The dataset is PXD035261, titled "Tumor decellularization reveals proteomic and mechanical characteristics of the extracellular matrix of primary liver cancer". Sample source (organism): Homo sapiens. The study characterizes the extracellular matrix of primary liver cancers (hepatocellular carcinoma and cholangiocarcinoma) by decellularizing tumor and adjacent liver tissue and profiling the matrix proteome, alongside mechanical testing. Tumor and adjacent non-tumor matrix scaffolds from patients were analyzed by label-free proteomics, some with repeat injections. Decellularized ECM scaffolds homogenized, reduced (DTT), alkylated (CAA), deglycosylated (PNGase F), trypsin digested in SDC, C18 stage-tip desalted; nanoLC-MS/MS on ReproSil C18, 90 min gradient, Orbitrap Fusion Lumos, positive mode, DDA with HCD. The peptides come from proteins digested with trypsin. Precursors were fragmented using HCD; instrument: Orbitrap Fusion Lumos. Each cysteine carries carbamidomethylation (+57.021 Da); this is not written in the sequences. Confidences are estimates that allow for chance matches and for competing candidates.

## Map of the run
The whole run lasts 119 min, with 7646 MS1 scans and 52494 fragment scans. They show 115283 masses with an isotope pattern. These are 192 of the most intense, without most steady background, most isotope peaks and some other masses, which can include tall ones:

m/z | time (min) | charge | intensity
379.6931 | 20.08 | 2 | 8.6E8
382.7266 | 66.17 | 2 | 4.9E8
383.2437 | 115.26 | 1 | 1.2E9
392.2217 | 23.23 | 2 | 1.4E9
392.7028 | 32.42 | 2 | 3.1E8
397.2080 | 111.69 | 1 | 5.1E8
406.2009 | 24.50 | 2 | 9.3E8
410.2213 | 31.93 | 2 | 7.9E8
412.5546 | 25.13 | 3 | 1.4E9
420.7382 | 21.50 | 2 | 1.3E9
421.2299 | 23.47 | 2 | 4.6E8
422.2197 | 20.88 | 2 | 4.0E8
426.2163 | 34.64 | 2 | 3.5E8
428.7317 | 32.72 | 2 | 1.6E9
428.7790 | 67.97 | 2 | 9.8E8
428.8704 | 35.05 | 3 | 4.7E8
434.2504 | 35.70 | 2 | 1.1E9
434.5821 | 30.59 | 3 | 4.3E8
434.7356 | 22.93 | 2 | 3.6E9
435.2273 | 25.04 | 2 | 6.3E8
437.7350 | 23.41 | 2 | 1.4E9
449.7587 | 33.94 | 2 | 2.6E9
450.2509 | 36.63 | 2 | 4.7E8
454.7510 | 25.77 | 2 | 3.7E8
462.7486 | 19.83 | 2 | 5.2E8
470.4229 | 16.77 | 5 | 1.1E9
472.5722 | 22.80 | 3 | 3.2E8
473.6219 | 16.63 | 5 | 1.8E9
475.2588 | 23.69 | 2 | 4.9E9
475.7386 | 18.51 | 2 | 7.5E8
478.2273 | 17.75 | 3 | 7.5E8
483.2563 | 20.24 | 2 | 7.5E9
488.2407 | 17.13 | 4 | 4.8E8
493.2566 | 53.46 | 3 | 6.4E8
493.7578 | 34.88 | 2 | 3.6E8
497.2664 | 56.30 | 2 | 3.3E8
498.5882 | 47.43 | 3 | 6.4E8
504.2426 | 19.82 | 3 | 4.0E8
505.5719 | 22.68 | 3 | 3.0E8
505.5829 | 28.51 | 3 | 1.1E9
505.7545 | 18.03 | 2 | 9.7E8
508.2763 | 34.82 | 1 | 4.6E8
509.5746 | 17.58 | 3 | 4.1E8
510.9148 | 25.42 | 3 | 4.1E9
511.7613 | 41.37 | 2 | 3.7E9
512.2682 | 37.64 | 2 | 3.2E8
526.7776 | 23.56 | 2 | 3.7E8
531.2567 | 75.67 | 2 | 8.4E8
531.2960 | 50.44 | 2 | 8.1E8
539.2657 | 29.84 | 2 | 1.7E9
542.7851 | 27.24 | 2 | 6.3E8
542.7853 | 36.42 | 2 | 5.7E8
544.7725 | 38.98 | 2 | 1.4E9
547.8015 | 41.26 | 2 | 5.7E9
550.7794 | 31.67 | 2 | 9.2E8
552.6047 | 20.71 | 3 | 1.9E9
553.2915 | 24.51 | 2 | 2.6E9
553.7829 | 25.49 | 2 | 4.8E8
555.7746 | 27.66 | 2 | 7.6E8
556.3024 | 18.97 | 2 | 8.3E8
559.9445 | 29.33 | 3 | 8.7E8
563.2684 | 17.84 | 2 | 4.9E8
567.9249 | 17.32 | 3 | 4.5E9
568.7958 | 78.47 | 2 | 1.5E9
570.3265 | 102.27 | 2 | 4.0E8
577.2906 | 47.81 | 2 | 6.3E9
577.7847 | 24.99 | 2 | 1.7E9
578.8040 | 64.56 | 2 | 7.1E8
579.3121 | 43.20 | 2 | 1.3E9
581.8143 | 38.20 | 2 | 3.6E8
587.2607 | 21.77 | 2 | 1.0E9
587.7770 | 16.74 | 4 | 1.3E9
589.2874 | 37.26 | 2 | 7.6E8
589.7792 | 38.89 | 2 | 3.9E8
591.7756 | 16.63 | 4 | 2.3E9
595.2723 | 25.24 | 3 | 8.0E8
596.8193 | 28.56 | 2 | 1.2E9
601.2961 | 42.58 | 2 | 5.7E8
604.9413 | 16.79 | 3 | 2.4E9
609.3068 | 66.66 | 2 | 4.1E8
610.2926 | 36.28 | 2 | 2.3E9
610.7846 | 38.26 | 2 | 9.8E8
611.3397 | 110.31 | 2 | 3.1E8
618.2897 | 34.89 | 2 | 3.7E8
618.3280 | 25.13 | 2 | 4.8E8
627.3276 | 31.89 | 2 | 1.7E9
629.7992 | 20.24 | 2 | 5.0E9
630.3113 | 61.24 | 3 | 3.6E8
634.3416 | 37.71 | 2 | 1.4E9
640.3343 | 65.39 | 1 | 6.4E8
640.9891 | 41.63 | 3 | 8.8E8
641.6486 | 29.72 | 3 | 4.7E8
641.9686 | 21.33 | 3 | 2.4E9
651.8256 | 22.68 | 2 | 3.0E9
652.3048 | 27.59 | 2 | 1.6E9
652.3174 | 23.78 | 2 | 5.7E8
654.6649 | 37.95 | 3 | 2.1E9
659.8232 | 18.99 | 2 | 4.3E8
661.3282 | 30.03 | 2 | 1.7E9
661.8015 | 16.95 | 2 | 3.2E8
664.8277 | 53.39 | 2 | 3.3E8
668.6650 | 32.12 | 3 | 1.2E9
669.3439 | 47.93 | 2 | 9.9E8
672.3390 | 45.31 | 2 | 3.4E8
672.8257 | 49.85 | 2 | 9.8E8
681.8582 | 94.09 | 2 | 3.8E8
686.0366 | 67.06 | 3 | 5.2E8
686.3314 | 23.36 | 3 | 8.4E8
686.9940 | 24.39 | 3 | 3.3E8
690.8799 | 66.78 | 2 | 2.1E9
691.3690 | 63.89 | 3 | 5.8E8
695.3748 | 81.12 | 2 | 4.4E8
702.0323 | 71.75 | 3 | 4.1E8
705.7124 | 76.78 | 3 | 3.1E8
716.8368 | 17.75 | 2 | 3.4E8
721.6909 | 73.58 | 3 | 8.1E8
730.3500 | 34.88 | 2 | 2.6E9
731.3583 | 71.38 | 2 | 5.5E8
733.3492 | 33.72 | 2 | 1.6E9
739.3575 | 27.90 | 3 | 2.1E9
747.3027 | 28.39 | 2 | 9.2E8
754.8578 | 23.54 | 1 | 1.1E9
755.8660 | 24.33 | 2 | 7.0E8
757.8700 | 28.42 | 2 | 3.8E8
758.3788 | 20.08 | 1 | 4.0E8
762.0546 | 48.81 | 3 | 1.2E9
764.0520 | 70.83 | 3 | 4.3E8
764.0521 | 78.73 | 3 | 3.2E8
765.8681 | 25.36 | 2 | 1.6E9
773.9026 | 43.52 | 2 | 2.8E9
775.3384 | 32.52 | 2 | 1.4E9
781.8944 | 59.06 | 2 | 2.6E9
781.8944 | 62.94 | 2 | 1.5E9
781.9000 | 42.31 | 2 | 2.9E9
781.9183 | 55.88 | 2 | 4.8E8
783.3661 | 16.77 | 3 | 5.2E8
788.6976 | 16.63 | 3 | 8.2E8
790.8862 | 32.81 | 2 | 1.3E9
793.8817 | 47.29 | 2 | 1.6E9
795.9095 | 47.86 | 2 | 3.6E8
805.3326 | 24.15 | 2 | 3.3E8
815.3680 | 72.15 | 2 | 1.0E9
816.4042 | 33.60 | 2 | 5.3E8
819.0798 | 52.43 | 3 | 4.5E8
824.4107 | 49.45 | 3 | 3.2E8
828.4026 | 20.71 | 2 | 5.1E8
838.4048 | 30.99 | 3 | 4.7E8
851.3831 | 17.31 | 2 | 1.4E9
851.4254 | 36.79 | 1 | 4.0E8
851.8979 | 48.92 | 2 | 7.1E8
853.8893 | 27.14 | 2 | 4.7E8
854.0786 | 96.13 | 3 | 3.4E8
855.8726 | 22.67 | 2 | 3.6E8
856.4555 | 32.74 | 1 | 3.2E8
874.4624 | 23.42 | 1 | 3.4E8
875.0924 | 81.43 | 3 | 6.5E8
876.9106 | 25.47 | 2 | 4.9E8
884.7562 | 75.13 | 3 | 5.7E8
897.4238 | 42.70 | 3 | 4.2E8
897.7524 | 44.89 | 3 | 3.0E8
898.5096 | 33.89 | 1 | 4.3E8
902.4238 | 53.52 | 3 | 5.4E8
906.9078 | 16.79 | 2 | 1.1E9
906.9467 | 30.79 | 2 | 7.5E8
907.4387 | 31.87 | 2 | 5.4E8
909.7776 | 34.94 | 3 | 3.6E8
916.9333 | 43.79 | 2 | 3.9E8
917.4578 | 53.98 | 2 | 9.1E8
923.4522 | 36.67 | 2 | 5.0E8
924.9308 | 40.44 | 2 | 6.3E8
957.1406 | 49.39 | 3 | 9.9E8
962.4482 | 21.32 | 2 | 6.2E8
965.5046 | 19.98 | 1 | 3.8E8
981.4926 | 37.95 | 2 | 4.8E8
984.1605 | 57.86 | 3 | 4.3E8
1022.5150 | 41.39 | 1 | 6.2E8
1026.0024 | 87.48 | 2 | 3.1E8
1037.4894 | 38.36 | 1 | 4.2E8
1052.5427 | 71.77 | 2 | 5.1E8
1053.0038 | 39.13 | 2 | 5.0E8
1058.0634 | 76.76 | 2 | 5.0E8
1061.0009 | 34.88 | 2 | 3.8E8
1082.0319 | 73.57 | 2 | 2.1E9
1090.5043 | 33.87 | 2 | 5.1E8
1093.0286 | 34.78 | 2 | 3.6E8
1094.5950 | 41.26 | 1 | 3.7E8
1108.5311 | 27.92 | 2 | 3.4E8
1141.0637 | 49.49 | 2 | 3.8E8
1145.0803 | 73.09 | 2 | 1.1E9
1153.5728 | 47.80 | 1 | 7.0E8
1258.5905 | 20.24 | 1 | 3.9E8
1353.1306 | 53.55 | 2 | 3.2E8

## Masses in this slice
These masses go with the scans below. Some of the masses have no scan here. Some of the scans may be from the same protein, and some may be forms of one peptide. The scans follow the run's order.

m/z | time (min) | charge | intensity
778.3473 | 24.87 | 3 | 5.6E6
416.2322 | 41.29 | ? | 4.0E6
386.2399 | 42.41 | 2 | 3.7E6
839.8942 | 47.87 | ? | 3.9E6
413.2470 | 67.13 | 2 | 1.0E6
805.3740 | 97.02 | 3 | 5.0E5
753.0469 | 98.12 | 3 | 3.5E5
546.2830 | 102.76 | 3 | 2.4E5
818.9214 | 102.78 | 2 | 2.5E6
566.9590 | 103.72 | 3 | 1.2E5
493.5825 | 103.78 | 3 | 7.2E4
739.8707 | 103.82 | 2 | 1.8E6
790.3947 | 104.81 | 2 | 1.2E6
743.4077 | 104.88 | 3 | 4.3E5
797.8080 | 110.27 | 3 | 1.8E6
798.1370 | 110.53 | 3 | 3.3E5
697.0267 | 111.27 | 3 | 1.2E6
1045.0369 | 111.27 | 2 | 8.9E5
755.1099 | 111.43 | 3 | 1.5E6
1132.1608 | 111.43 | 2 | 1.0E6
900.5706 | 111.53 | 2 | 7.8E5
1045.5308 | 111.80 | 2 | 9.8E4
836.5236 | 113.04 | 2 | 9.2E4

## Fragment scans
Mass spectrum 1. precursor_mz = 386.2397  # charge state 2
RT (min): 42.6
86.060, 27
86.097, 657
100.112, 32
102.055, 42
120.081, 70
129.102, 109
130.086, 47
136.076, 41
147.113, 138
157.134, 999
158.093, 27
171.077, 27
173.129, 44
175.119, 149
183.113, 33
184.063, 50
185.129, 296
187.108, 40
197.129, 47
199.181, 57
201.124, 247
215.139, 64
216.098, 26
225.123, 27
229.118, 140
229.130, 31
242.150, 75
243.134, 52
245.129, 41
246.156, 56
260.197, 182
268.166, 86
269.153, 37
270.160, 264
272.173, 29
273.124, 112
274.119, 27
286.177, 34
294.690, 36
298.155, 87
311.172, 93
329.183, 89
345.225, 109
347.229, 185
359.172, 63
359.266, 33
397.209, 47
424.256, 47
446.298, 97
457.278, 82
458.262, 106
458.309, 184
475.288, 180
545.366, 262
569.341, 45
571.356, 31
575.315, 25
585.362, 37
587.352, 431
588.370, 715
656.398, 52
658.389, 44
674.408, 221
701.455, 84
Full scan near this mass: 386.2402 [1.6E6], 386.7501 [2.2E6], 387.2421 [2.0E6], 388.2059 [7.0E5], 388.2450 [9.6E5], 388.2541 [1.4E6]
Candidate: LAELIGR (prob. 80%)
Ions assigned:
86.097	L/I immonium
102.055	E immonium
157.134	a2
158.093	y1-NH3
175.119	y1
185.129	b2
286.177	a3
345.225	y3
458.309	y4
569.341	y5-H2O
587.352	y5
658.389	y6

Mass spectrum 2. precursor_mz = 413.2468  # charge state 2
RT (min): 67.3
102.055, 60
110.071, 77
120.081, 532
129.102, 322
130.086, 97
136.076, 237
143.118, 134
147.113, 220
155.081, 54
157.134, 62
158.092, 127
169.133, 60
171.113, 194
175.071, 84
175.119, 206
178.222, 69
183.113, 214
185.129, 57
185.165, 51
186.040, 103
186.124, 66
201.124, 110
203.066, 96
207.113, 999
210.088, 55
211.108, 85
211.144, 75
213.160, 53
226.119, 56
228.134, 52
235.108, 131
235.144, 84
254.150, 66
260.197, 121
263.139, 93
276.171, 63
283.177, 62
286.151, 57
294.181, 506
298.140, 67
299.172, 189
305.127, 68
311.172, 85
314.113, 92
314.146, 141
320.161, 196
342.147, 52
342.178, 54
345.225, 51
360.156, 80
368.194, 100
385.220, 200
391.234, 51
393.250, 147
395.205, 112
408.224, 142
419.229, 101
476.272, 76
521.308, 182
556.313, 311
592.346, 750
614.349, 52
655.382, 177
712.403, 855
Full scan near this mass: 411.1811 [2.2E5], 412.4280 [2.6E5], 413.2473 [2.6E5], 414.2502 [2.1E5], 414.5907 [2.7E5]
Candidate: LGVYVFK (prob. 99%)
Ions assigned:
120.081	F immonium
129.102	y1-H2O
130.086	y1-NH3
136.076	Y immonium
143.118	a2
147.113	y1
171.113	b2
276.171	y2-H2O
294.181	y2
320.161	int(GVY)
393.250	y3
419.229	int(GVYV)
556.313	y4
655.382	y5
712.403	y6

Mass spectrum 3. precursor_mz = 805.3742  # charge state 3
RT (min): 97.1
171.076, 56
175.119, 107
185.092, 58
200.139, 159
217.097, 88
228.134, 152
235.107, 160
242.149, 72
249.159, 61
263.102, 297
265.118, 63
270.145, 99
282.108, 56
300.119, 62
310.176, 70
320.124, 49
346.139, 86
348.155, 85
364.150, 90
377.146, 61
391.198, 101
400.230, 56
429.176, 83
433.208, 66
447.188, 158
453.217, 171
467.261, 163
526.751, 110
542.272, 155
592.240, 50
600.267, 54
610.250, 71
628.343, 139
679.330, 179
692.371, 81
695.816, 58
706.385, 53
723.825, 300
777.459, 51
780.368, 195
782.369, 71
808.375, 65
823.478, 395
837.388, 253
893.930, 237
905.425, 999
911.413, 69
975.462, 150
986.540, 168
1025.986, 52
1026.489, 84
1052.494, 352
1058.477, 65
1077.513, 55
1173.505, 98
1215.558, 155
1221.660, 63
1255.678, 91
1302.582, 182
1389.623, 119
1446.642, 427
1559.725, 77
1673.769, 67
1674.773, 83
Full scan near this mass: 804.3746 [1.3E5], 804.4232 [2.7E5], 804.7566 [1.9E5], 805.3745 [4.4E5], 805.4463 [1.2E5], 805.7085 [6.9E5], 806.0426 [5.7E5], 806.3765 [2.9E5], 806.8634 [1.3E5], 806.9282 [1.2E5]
Candidate: FN[Deamidated]TTYINIGSSYFPEHGYFR (prob. 98%)
Ions assigned:
175.119	y1
200.139	int(IN-CO)
228.134	int(IN)
235.107	a2
263.102	b2
265.118	int(TY)
346.139	b3-H2O
364.150	b3
391.198	int(YIN)
447.188	b4-H2O
453.217	y7²⁺
526.751	y8²⁺
542.272	y4
610.250	b5-H2O
679.330	y5
723.825	y12²⁺
780.368	y13²⁺
808.375	y6
837.388	y14²⁺
893.930	y15²⁺
905.425	y7
975.462	y16²⁺
1025.986	y17²⁺
1026.489	y17²⁺ 13C
1052.494	y8
1215.558	y9
1302.582	y10
1389.623	y11
1446.642	y12
1559.725	y13
1673.769	y14
1674.773	y14 13C

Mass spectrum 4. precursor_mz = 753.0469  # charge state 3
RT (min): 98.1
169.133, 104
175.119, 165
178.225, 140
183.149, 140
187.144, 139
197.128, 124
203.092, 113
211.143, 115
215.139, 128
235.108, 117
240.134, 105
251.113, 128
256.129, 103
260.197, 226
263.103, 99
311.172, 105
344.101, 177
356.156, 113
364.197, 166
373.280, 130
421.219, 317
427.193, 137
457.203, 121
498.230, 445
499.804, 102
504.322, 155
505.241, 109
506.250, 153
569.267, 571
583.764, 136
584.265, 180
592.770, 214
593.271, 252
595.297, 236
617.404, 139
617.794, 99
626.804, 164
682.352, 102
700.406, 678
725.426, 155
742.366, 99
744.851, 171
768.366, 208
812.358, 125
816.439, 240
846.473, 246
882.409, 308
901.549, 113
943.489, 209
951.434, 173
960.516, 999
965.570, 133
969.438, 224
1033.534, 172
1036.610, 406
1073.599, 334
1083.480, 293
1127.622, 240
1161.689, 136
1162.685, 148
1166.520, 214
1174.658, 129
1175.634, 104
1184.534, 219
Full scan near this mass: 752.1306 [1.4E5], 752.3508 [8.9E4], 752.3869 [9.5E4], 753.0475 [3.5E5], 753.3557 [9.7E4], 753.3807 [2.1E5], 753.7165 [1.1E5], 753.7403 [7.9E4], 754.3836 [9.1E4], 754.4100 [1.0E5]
Candidate: no reliable match

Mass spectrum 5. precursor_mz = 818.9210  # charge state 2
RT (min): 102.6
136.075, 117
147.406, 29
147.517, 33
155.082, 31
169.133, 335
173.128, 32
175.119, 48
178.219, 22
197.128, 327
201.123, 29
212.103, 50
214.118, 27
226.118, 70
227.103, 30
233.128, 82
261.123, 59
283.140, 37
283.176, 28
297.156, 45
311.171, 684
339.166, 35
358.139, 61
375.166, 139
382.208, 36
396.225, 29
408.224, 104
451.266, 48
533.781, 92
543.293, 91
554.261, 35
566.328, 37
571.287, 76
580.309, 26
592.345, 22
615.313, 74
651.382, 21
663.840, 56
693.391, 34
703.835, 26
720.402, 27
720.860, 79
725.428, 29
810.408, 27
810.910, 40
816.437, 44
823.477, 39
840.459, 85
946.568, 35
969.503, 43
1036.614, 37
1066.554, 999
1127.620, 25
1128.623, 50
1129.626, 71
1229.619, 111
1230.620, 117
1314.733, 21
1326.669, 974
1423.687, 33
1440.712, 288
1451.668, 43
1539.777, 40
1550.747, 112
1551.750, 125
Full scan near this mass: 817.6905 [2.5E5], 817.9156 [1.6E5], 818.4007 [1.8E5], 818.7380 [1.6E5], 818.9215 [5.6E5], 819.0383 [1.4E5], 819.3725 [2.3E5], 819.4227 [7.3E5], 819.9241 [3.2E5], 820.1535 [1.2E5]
Candidate: PVNPYPEFLELYR (prob. 99%)
Ions assigned:
136.075	Y immonium
169.133	a2
175.119	y1
197.128	b2
212.103	int(NP)
214.118	int(VN)
227.103	int(PE)
233.128	int(PY-CO)
261.123	int(PY)
283.176	a3
311.171	b3
375.166	int(NPY)
408.224	b4
451.266	y3
533.781	y8²⁺
543.293	a5
554.261	b5-NH3
571.287	b5
580.309	y4
615.313	y9²⁺
663.840	y10²⁺
693.391	y5
720.860	y11²⁺
810.408	precursor-NH3²⁺
810.910	precursor-NH3²⁺ 13C
840.459	y6
969.503	y7
1066.554	y8
1229.619	y9
1230.620	y9 13C
1326.669	y10
1423.687	y11-NH3
1440.712	y11
1539.777	y12

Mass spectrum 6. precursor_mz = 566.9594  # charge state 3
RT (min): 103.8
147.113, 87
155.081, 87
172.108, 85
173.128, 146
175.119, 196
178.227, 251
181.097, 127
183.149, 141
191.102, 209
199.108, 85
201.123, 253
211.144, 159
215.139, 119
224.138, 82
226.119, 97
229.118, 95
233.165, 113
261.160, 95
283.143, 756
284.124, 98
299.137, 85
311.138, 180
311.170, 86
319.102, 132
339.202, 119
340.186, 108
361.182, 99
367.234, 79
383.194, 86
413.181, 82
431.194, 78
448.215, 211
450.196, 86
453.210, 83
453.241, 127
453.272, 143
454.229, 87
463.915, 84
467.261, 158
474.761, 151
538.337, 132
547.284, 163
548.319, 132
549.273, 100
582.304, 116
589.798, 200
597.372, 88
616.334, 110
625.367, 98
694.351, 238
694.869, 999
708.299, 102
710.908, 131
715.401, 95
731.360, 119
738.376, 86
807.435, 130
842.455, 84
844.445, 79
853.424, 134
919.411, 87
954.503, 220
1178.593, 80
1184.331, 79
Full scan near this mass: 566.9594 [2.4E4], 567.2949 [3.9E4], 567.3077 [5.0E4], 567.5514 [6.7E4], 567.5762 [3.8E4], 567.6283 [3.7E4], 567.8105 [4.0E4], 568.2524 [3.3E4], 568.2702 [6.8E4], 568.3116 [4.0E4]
Candidate: YFPLSHFLFVSGER (prob. 99%)
Ions assigned:
175.119	y1
181.097	y3²⁺
283.143	a2
311.138	b2
361.182	y3
448.215	y4
547.284	y5
582.304	int(PLSHF)
589.798	y10²⁺
694.351	y6
694.869	y12²⁺
807.435	y7
954.503	y8
1178.593	y10

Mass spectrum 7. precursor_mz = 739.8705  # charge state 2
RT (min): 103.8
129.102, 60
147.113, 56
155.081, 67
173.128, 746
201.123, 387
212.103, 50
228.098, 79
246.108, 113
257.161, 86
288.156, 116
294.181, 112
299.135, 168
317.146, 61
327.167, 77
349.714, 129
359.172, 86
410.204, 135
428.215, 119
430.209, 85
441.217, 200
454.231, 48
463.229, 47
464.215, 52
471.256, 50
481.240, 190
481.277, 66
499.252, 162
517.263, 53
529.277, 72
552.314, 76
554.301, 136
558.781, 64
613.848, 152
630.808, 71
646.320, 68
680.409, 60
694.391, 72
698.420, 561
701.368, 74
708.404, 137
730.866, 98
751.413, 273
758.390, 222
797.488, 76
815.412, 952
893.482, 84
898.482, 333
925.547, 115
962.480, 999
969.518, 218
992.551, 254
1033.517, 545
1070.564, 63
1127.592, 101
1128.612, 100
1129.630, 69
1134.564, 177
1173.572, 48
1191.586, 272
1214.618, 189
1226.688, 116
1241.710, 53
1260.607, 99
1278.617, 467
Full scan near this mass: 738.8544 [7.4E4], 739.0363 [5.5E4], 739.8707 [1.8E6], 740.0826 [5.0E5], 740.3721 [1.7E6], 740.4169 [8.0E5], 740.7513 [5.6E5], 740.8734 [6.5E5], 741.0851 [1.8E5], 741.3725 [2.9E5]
Candidate: SLSGTAFGGFLM[Oxidation]FK (prob. 99%)
Ions assigned:
129.102	y1-H2O
147.113	y1
173.128	a2
201.123	b2
228.098	int(SGT-H2O)
246.108	int(SGT)
288.156	b3
294.181	y2
317.146	int(SGTA)
327.167	b4-H2O
428.215	b5-H2O
441.217	y3
499.252	b6-H2O
517.263	b6
554.301	y4
558.781	y10-H2O²⁺
630.808	y12-H2O²⁺
646.320	b7-H2O
694.391	y6-CH4SO
701.368	y5
730.866	precursor-H2O²⁺
751.413	y7-CH4SO
758.390	y6
815.412	y7
898.482	y8-CH4SO
962.480	y8
969.518	y9-CH4SO
1033.517	y9
1070.564	y10-CH4SO
1127.592	y11-CH4SO
1134.564	y10
1173.572	y11-H2O
1191.586	y11
1214.618	y12-CH4SO
1260.607	y12-H2O
1278.617	y12

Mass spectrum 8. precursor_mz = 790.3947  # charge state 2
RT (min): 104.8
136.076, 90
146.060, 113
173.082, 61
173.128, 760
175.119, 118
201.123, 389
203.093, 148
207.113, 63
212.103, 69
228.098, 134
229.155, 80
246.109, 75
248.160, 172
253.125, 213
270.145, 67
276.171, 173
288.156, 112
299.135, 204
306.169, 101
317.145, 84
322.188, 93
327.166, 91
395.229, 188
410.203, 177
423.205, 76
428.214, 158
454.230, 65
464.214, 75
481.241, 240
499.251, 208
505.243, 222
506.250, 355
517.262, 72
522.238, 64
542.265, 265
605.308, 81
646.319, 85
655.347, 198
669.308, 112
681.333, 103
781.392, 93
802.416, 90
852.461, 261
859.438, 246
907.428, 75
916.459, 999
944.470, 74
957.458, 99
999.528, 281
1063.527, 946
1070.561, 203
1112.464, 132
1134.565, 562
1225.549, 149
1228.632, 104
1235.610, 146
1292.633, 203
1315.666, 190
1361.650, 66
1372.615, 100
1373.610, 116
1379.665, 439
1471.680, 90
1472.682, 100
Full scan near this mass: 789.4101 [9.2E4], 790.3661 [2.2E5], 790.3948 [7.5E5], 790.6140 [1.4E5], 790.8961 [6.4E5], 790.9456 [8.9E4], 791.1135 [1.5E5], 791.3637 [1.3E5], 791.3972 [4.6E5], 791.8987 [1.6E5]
Against scan 7, this peptide measures about 101.05 Da heavier. Shared peaks include that scan's b2, b3 and b6. Moved by the same mass: that scan's y1 to 248.160 (y2 here), y2 to 395.229 (y3 here), y3 to 542.265 (y4 here), y4 to 655.347 (y5 here), y5 to 802.416 (y6 here).
Candidate: SLSGTAFGGFLM[Oxidation]FKT (prob. 99%)
Ions assigned:
173.128	a2
201.123	b2
228.098	int(SGT-H2O)
246.109	int(SGT)
248.160	y2
270.145	b3-H2O
276.171	int(FK)
288.156	b3
317.145	int(SGTA)
327.166	b4-H2O
395.229	y3
423.205	int(M[Oxidation]FK)
428.214	b5-H2O
499.251	b6-H2O
517.262	b6
542.265	y4
646.319	b7-H2O
655.347	y5
681.333	y13-H2O²⁺
781.392	precursor-H2O²⁺
802.416	y6
852.461	y8-CH4SO
859.438	y7
907.428	b10-H2O
916.459	y8
999.528	y9-CH4SO
1063.527	y9
1070.561	y10-CH4SO
1134.565	y10
1228.632	y12-CH4SO
1235.610	y11
1292.633	y12
1315.666	y13-CH4SO
1361.650	y13-H2O
1379.665	y13

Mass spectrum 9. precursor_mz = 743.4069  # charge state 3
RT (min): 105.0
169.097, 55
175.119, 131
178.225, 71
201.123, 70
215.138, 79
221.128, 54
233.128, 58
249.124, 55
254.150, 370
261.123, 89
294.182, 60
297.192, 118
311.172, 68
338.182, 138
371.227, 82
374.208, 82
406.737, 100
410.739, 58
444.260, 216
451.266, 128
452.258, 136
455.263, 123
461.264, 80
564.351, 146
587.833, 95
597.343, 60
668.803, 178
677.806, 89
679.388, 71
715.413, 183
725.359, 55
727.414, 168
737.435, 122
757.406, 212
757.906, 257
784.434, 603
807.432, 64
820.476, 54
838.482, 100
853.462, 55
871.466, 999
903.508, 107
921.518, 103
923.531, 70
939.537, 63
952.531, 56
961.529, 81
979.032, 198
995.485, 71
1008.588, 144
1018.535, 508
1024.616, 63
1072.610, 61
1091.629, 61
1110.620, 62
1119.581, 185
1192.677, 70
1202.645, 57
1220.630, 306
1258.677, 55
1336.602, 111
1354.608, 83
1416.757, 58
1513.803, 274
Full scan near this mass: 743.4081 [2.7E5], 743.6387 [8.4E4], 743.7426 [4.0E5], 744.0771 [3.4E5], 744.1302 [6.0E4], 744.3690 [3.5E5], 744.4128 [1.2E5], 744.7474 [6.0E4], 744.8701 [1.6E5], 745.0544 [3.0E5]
Candidate: GTIPAKFPPVTTFSGYLLYR (prob. 99%)
Ions assigned:
169.097	int(PA)
175.119	y1
201.123	int(VT)
215.138	int(TI)
221.128	int(TF-CO)
249.124	int(TF)
254.150	b3-H2O
294.182	int(PPV)
297.192	int(PAK)
338.182	y2
406.737	b8²⁺
444.260	int(PAKF)
451.266	y3
455.263	b9²⁺
564.351	y4
715.413	b7
727.414	y5
757.406	y13²⁺
757.906	y13²⁺ 13C
784.434	y6
853.462	y7-H2O
871.466	y7
979.032	y17²⁺
1008.588	b10
1018.535	y8
1091.629	b11-H2O
1119.581	y9
1192.677	b12-H2O
1220.630	y10
1416.757	y12
1513.803	y13

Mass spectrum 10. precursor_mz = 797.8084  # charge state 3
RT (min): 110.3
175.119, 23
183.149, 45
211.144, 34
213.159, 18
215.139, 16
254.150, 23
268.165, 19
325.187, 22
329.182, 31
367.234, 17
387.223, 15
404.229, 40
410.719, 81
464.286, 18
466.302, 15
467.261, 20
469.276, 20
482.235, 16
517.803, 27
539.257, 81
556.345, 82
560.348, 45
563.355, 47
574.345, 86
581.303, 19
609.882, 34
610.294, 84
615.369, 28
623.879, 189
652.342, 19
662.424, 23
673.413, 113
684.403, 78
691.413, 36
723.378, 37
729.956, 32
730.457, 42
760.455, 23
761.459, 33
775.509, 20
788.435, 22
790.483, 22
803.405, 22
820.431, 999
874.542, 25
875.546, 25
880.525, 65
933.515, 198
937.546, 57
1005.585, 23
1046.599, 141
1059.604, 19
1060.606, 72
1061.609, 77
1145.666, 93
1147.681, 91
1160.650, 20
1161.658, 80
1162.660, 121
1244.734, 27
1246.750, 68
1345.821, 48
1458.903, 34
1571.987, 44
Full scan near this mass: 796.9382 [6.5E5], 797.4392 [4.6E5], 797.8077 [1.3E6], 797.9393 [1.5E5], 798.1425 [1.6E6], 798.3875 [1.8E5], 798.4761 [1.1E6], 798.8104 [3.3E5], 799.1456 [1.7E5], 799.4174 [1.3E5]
Candidate: KSQLVQPVGPLVVLLPLAGGYSR (prob. 99%)
Ions assigned:
175.119	y1
183.149	int(PL-CO)
211.144	int(PL)
213.159	int(LV)
254.150	int(PVG)
268.165	int(GPL)
325.187	int(VQP)
329.182	int(SQL)
367.234	int(VGPL)
410.719	y8²⁺
464.286	int(PVGPL)
467.261	y9²⁺
469.276	b9²⁺
482.235	y4
517.803	b10²⁺
539.257	y5
556.345	b5
563.355	int(PVGPLV)
574.345	b11²⁺
610.294	y6
615.369	b12-NH3²⁺
623.879	b12²⁺
673.413	b13²⁺
684.403	b6
723.378	y7
729.956	b14²⁺
730.457	b14²⁺ 13C
803.405	y8-NH3
820.431	y8
880.525	b8
933.515	y9
937.546	b9
1046.599	y10
1145.666	y11
1147.681	b11
1244.734	y12
1246.750	b12
1345.821	b13
1458.903	b14
1571.987	b15

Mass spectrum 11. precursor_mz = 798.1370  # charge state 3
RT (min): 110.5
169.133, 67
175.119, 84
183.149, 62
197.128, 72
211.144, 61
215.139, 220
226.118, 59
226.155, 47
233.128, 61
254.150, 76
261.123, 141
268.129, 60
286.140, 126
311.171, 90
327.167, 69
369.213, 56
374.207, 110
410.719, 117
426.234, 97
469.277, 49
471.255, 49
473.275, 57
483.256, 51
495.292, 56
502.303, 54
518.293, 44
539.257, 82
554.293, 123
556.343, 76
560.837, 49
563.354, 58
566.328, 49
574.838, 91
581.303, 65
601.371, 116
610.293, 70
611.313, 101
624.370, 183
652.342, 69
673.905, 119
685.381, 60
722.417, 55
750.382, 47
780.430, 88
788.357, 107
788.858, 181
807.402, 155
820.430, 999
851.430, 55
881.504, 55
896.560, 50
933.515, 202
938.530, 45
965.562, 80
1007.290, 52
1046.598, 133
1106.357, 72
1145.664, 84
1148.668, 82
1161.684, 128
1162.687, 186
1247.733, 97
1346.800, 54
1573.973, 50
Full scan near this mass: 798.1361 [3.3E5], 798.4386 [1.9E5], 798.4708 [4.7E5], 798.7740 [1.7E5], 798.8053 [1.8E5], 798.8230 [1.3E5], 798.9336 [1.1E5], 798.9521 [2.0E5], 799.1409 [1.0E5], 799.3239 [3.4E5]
Relative to scan 10, the neutral mass is about 0.99 Da heavier. Shared peaks include scan 10's y1, y5, y6, y8, y8²⁺, y9, y10 and y11. Moved by the same mass, divided by the ion's charge: that scan's b6 to 685.381, b8 to 881.504, b9 to 938.530, b10²⁺ to 518.293, b11 to 1148.668.
Candidate: KSQLVQ[Deamidated]PVGPLVVLLPLAGGYSR (prob. 90%) or KSQ[Deamidated]LVQPVGPLVVLLPLAGGYSR (prob. 5%)
Ions assigned (top candidate):
169.133	int(PV-CO)
175.119	y1
183.149	int(PL-CO)
197.128	int(PV)
211.144	int(PL)
254.150	int(PVG)
261.123	y5-H2O²⁺
327.167	b3-NH3
410.719	y8²⁺
518.293	b10²⁺
539.257	y5
556.343	b5
563.354	int(PVGPLV)
566.328	b11-NH3²⁺
574.838	b11²⁺
610.293	y6
624.370	b12²⁺
673.905	b13²⁺
685.381	b6
820.430	y8
881.504	b8
933.515	y9
938.530	b9
1046.598	y10
1145.664	y11
1148.668	b11
1247.733	b12
1346.800	b13

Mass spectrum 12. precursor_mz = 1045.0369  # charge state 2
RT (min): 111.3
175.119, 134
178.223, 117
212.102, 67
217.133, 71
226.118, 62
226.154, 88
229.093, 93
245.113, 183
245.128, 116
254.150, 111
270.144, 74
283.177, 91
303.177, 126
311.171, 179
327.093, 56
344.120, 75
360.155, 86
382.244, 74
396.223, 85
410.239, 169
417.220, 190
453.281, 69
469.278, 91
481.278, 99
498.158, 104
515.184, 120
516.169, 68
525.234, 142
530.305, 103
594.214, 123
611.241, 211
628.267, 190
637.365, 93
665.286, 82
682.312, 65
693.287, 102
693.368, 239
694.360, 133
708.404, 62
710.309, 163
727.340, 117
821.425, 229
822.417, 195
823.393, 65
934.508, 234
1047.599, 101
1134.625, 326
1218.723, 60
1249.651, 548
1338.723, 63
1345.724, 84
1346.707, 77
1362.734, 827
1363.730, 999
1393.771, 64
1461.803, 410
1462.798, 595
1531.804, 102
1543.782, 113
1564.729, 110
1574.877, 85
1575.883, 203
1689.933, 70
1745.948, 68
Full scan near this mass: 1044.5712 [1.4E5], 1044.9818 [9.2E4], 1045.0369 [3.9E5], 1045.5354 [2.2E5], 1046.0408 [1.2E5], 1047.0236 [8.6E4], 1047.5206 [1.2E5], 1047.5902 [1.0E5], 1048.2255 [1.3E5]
Candidate: NNDGNLVIDSLLQYINQR (prob. 99%)
Ions assigned:
175.119	y1
229.093	b2
303.177	y2
327.093	b3-NH3
344.120	b3
417.220	y3
498.158	b5-NH3
515.184	b5
530.305	y4
611.241	b6-NH3
628.267	b6
693.368	y5
710.309	b7-NH3
727.340	b7
821.425	y6
822.417	b8-H2O
823.393	b8-NH3
934.508	y7
1047.599	y8
1134.625	y9
1249.651	y10
1362.734	y11
1363.730	y11 13C
1461.803	y12
1462.798	y12 13C
1574.877	y13
1745.948	y15

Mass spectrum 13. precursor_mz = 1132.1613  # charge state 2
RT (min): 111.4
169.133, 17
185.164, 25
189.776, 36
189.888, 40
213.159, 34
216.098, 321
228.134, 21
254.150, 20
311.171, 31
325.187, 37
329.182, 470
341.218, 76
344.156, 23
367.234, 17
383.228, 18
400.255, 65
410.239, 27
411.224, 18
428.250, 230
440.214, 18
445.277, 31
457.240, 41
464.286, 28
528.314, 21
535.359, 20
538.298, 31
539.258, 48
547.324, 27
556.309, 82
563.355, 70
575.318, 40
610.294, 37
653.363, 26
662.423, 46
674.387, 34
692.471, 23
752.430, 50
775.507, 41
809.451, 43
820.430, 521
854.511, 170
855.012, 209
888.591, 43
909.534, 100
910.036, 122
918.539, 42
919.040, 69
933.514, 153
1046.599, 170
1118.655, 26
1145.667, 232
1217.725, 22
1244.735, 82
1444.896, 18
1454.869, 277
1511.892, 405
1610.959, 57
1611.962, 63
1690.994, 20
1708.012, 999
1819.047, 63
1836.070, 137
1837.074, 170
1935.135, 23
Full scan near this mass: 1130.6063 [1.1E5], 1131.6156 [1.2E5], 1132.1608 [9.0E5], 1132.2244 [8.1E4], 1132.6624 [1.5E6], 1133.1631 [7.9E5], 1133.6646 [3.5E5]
Relative to scan 10, this peptide measures about 128.10 Da lighter. Recurring here: scan 10's y5, y6, y8, y9, y10, y11 and y12. Moved by the same mass: scan 10's b5 to 428.250 (b4 here), b6 to 556.309 (b5 here), b8 to 752.430 (b7 here), b9 to 809.451 (b8 here), b12 to 1118.655 (b11 here).
Candidate: SQLVQPVGPLVVLLPLAGGYSR (prob. 99%)
Ions assigned:
185.164	int(LV-CO)
213.159	int(LV)
216.098	b2
228.134	int(VQ)
254.150	int(PVG)
311.171	b3-H2O
325.187	int(VQP)
329.182	b3
341.218	int(QLV)
367.234	int(VGPL)
400.255	a4
410.239	b4-H2O
411.224	b4-NH3
428.250	b4
464.286	int(PVGPL)
528.314	a5
538.298	b5-H2O
539.258	y5
556.309	b5
563.355	int(PVGPLV)
610.294	y6
653.363	b6
752.430	b7
809.451	b8
820.430	y8
854.511	y17²⁺
855.012	y17²⁺ 13C
909.534	y18-H2O²⁺
910.036	y18-H2O²⁺ 13C
918.539	y18²⁺
919.040	y18²⁺ 13C
933.514	y9
1046.599	y10
1118.655	b11
1145.667	y11
1217.725	b12
1244.735	y12
1454.869	y14
1511.892	y15
1610.959	y16
1611.962	y16 13C
1690.994	y17-NH3
1708.012	y17
1819.047	y18-NH3
1836.070	y18
1837.074	y18 13C
1935.135	y19

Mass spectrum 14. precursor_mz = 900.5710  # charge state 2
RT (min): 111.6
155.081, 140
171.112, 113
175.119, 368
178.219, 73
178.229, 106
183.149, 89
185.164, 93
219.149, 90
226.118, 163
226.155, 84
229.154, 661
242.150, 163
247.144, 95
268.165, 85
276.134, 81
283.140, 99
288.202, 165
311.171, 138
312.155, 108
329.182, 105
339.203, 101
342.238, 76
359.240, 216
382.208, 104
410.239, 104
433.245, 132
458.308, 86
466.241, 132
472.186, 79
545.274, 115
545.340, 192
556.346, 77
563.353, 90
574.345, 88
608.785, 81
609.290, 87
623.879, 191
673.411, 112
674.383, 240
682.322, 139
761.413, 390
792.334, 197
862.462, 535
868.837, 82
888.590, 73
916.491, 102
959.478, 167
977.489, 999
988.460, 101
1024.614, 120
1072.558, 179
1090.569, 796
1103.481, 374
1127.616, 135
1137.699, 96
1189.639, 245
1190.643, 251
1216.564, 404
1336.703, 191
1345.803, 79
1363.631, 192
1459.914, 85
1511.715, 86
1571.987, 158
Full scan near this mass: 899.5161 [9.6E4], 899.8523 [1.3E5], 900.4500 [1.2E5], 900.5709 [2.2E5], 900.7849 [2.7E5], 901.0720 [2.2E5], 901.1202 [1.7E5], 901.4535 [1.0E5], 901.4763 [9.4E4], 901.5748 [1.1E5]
Relative to scan 10, the neutral mass is about 591.28 Da lighter. Recurring here: scan 10's b5, b11²⁺, b12²⁺, b13²⁺ and b15. Shifted by that mass: that scan's y8 to 229.154 (y2 here), y9 to 342.238 (y3 here).
Candidate: KSQLVQPVGPLVVLLPL (prob. 65%)
Ions assigned:
229.154	y2
342.238	y3
556.346	b5
574.345	b11²⁺
623.879	b12²⁺
673.411	b13²⁺
1571.987	b15

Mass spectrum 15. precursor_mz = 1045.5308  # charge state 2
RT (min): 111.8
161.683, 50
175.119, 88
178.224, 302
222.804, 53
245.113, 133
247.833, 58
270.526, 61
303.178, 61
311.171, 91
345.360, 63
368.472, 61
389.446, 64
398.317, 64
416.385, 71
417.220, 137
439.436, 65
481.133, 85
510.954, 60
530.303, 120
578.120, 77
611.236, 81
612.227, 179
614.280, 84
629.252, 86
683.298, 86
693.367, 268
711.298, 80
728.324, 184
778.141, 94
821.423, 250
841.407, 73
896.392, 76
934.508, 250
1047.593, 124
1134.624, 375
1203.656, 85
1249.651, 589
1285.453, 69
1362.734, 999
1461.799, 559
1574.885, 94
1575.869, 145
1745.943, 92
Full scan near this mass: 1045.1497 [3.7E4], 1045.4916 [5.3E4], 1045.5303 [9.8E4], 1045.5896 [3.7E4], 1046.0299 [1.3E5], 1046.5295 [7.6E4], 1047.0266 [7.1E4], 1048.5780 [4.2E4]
Compared with scan 12, this peptide measures about 0.99 Da heavier. Recurring here: scan 12's y7, y8, y9, y10, y11, y12, y13 and y15. Shifted by that mass: scan 12's b6 to 629.252, b7 to 728.324.
Candidate: NN[Deamidated]DGNLVIDSLLQYINQR (prob. 60%) or N[Deamidated]NDGNLVIDSLLQYINQR (prob. 35%)
Ions assigned (top candidate):
175.119	y1
303.178	y2
417.220	y3
530.303	y4
611.236	b6-H2O
612.227	b6-NH3
629.252	b6
693.367	y5
711.298	b7-NH3
728.324	b7
821.423	y6
841.407	b8
934.508	y7
1047.593	y8
1134.624	y9
1249.651	y10
1362.734	y11
1461.799	y12
1574.885	y13
1745.943	y15

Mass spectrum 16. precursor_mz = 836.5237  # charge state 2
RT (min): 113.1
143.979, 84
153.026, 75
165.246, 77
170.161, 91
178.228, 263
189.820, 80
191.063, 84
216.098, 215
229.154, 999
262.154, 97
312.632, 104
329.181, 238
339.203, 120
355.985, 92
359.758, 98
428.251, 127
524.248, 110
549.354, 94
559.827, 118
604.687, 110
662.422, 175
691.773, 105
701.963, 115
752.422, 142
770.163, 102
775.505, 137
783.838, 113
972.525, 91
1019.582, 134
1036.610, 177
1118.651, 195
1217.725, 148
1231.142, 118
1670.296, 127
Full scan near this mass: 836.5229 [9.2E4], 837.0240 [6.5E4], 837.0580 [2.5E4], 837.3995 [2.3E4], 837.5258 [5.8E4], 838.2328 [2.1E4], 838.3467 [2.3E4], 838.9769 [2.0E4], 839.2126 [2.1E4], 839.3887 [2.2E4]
Against scan 13, this peptide measures about 591.28 Da lighter. The peaks in common include scan 13's b2, b3, b4, b7, b11 and b12. Shifted by that mass: scan 13's y8 to 229.154 (y2 here).
Candidate: SQLVQPVGPLVVLLPL (prob. 99%)
Ions assigned:
216.098	b2
229.154	y2
329.181	b3
428.251	b4
752.422	b7
1019.582	b10
1118.651	b11
1217.725	b12

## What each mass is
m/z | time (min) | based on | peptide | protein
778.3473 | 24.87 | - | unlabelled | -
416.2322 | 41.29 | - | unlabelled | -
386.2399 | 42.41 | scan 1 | LAELIGR (uncertain) | -
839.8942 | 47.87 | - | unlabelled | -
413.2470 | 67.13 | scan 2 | LGVYVFK | MMRN1
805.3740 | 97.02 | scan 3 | FN[Deamidated]TTYINIGSSYFPEHGYFR | MMRN2
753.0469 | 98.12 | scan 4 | unlabelled | -
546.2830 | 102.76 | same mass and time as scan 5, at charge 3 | PVNPYPEFLELYR | MEST
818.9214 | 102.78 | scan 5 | PVNPYPEFLELYR | MEST
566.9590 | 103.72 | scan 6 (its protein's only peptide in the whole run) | YFPLSHFLFVSGER | HS3ST6 (rests on one peptide)
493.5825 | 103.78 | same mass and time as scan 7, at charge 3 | SLSGTAFGGFLM[Oxidation]FK | MMRN2
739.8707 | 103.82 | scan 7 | SLSGTAFGGFLM[Oxidation]FK | MMRN2
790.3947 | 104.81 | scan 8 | SLSGTAFGGFLM[Oxidation]FKT | MMRN2
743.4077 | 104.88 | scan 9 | GTIPAKFPPVTTFSGYLLYR | MMRN1
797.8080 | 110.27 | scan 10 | KSQLVQPVGPLVVLLPLAGGYSR | PCSK9
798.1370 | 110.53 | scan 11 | KSQLVQ[Deamidated]PVGPLVVLLPLAGGYSR (site uncertain) | PCSK9
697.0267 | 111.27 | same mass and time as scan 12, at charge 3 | NNDGNLVIDSLLQYINQR | MEST
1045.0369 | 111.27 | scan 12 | NNDGNLVIDSLLQYINQR | MEST
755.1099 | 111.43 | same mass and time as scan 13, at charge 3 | SQLVQPVGPLVVLLPLAGGYSR | PCSK9
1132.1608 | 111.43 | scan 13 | SQLVQPVGPLVVLLPLAGGYSR | PCSK9
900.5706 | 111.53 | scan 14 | KSQLVQPVGPLVVLLPL (uncertain) | PCSK9, if the peptide is right
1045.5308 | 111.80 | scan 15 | NN[Deamidated]DGNLVIDSLLQYINQR (site uncertain) | MEST
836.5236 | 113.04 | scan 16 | SQLVQPVGPLVVLLPL | PCSK9

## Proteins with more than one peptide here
- Scans 2 and 9: 2 peptides of Multimerin-1 (MMRN1, Q13201). These scans cover residues 1142-1148 and 1208-1227 of its 1228 residues.
- Scans 3, 7 and 8: 3 peptides of Multimerin-2 (MMRN2, Q9H8L6). These scans cover residues 844-863 and 935-949 of its 949 residues.
- Scans 5, 12 and 15: 2 peptides of Mesoderm-specific transcript homolog protein (MEST, Q5EB52). These scans cover residues 241-258 and 285-297 of its 335 residues.
- Scans 10, 11, 13 and 16: 3 peptides of Proprotein convertase subtilisin/kexin type 9 (PCSK9, Q8NBP7). These scans cover residues 273-295 of its 692 residues. Scan 14 may belong here too.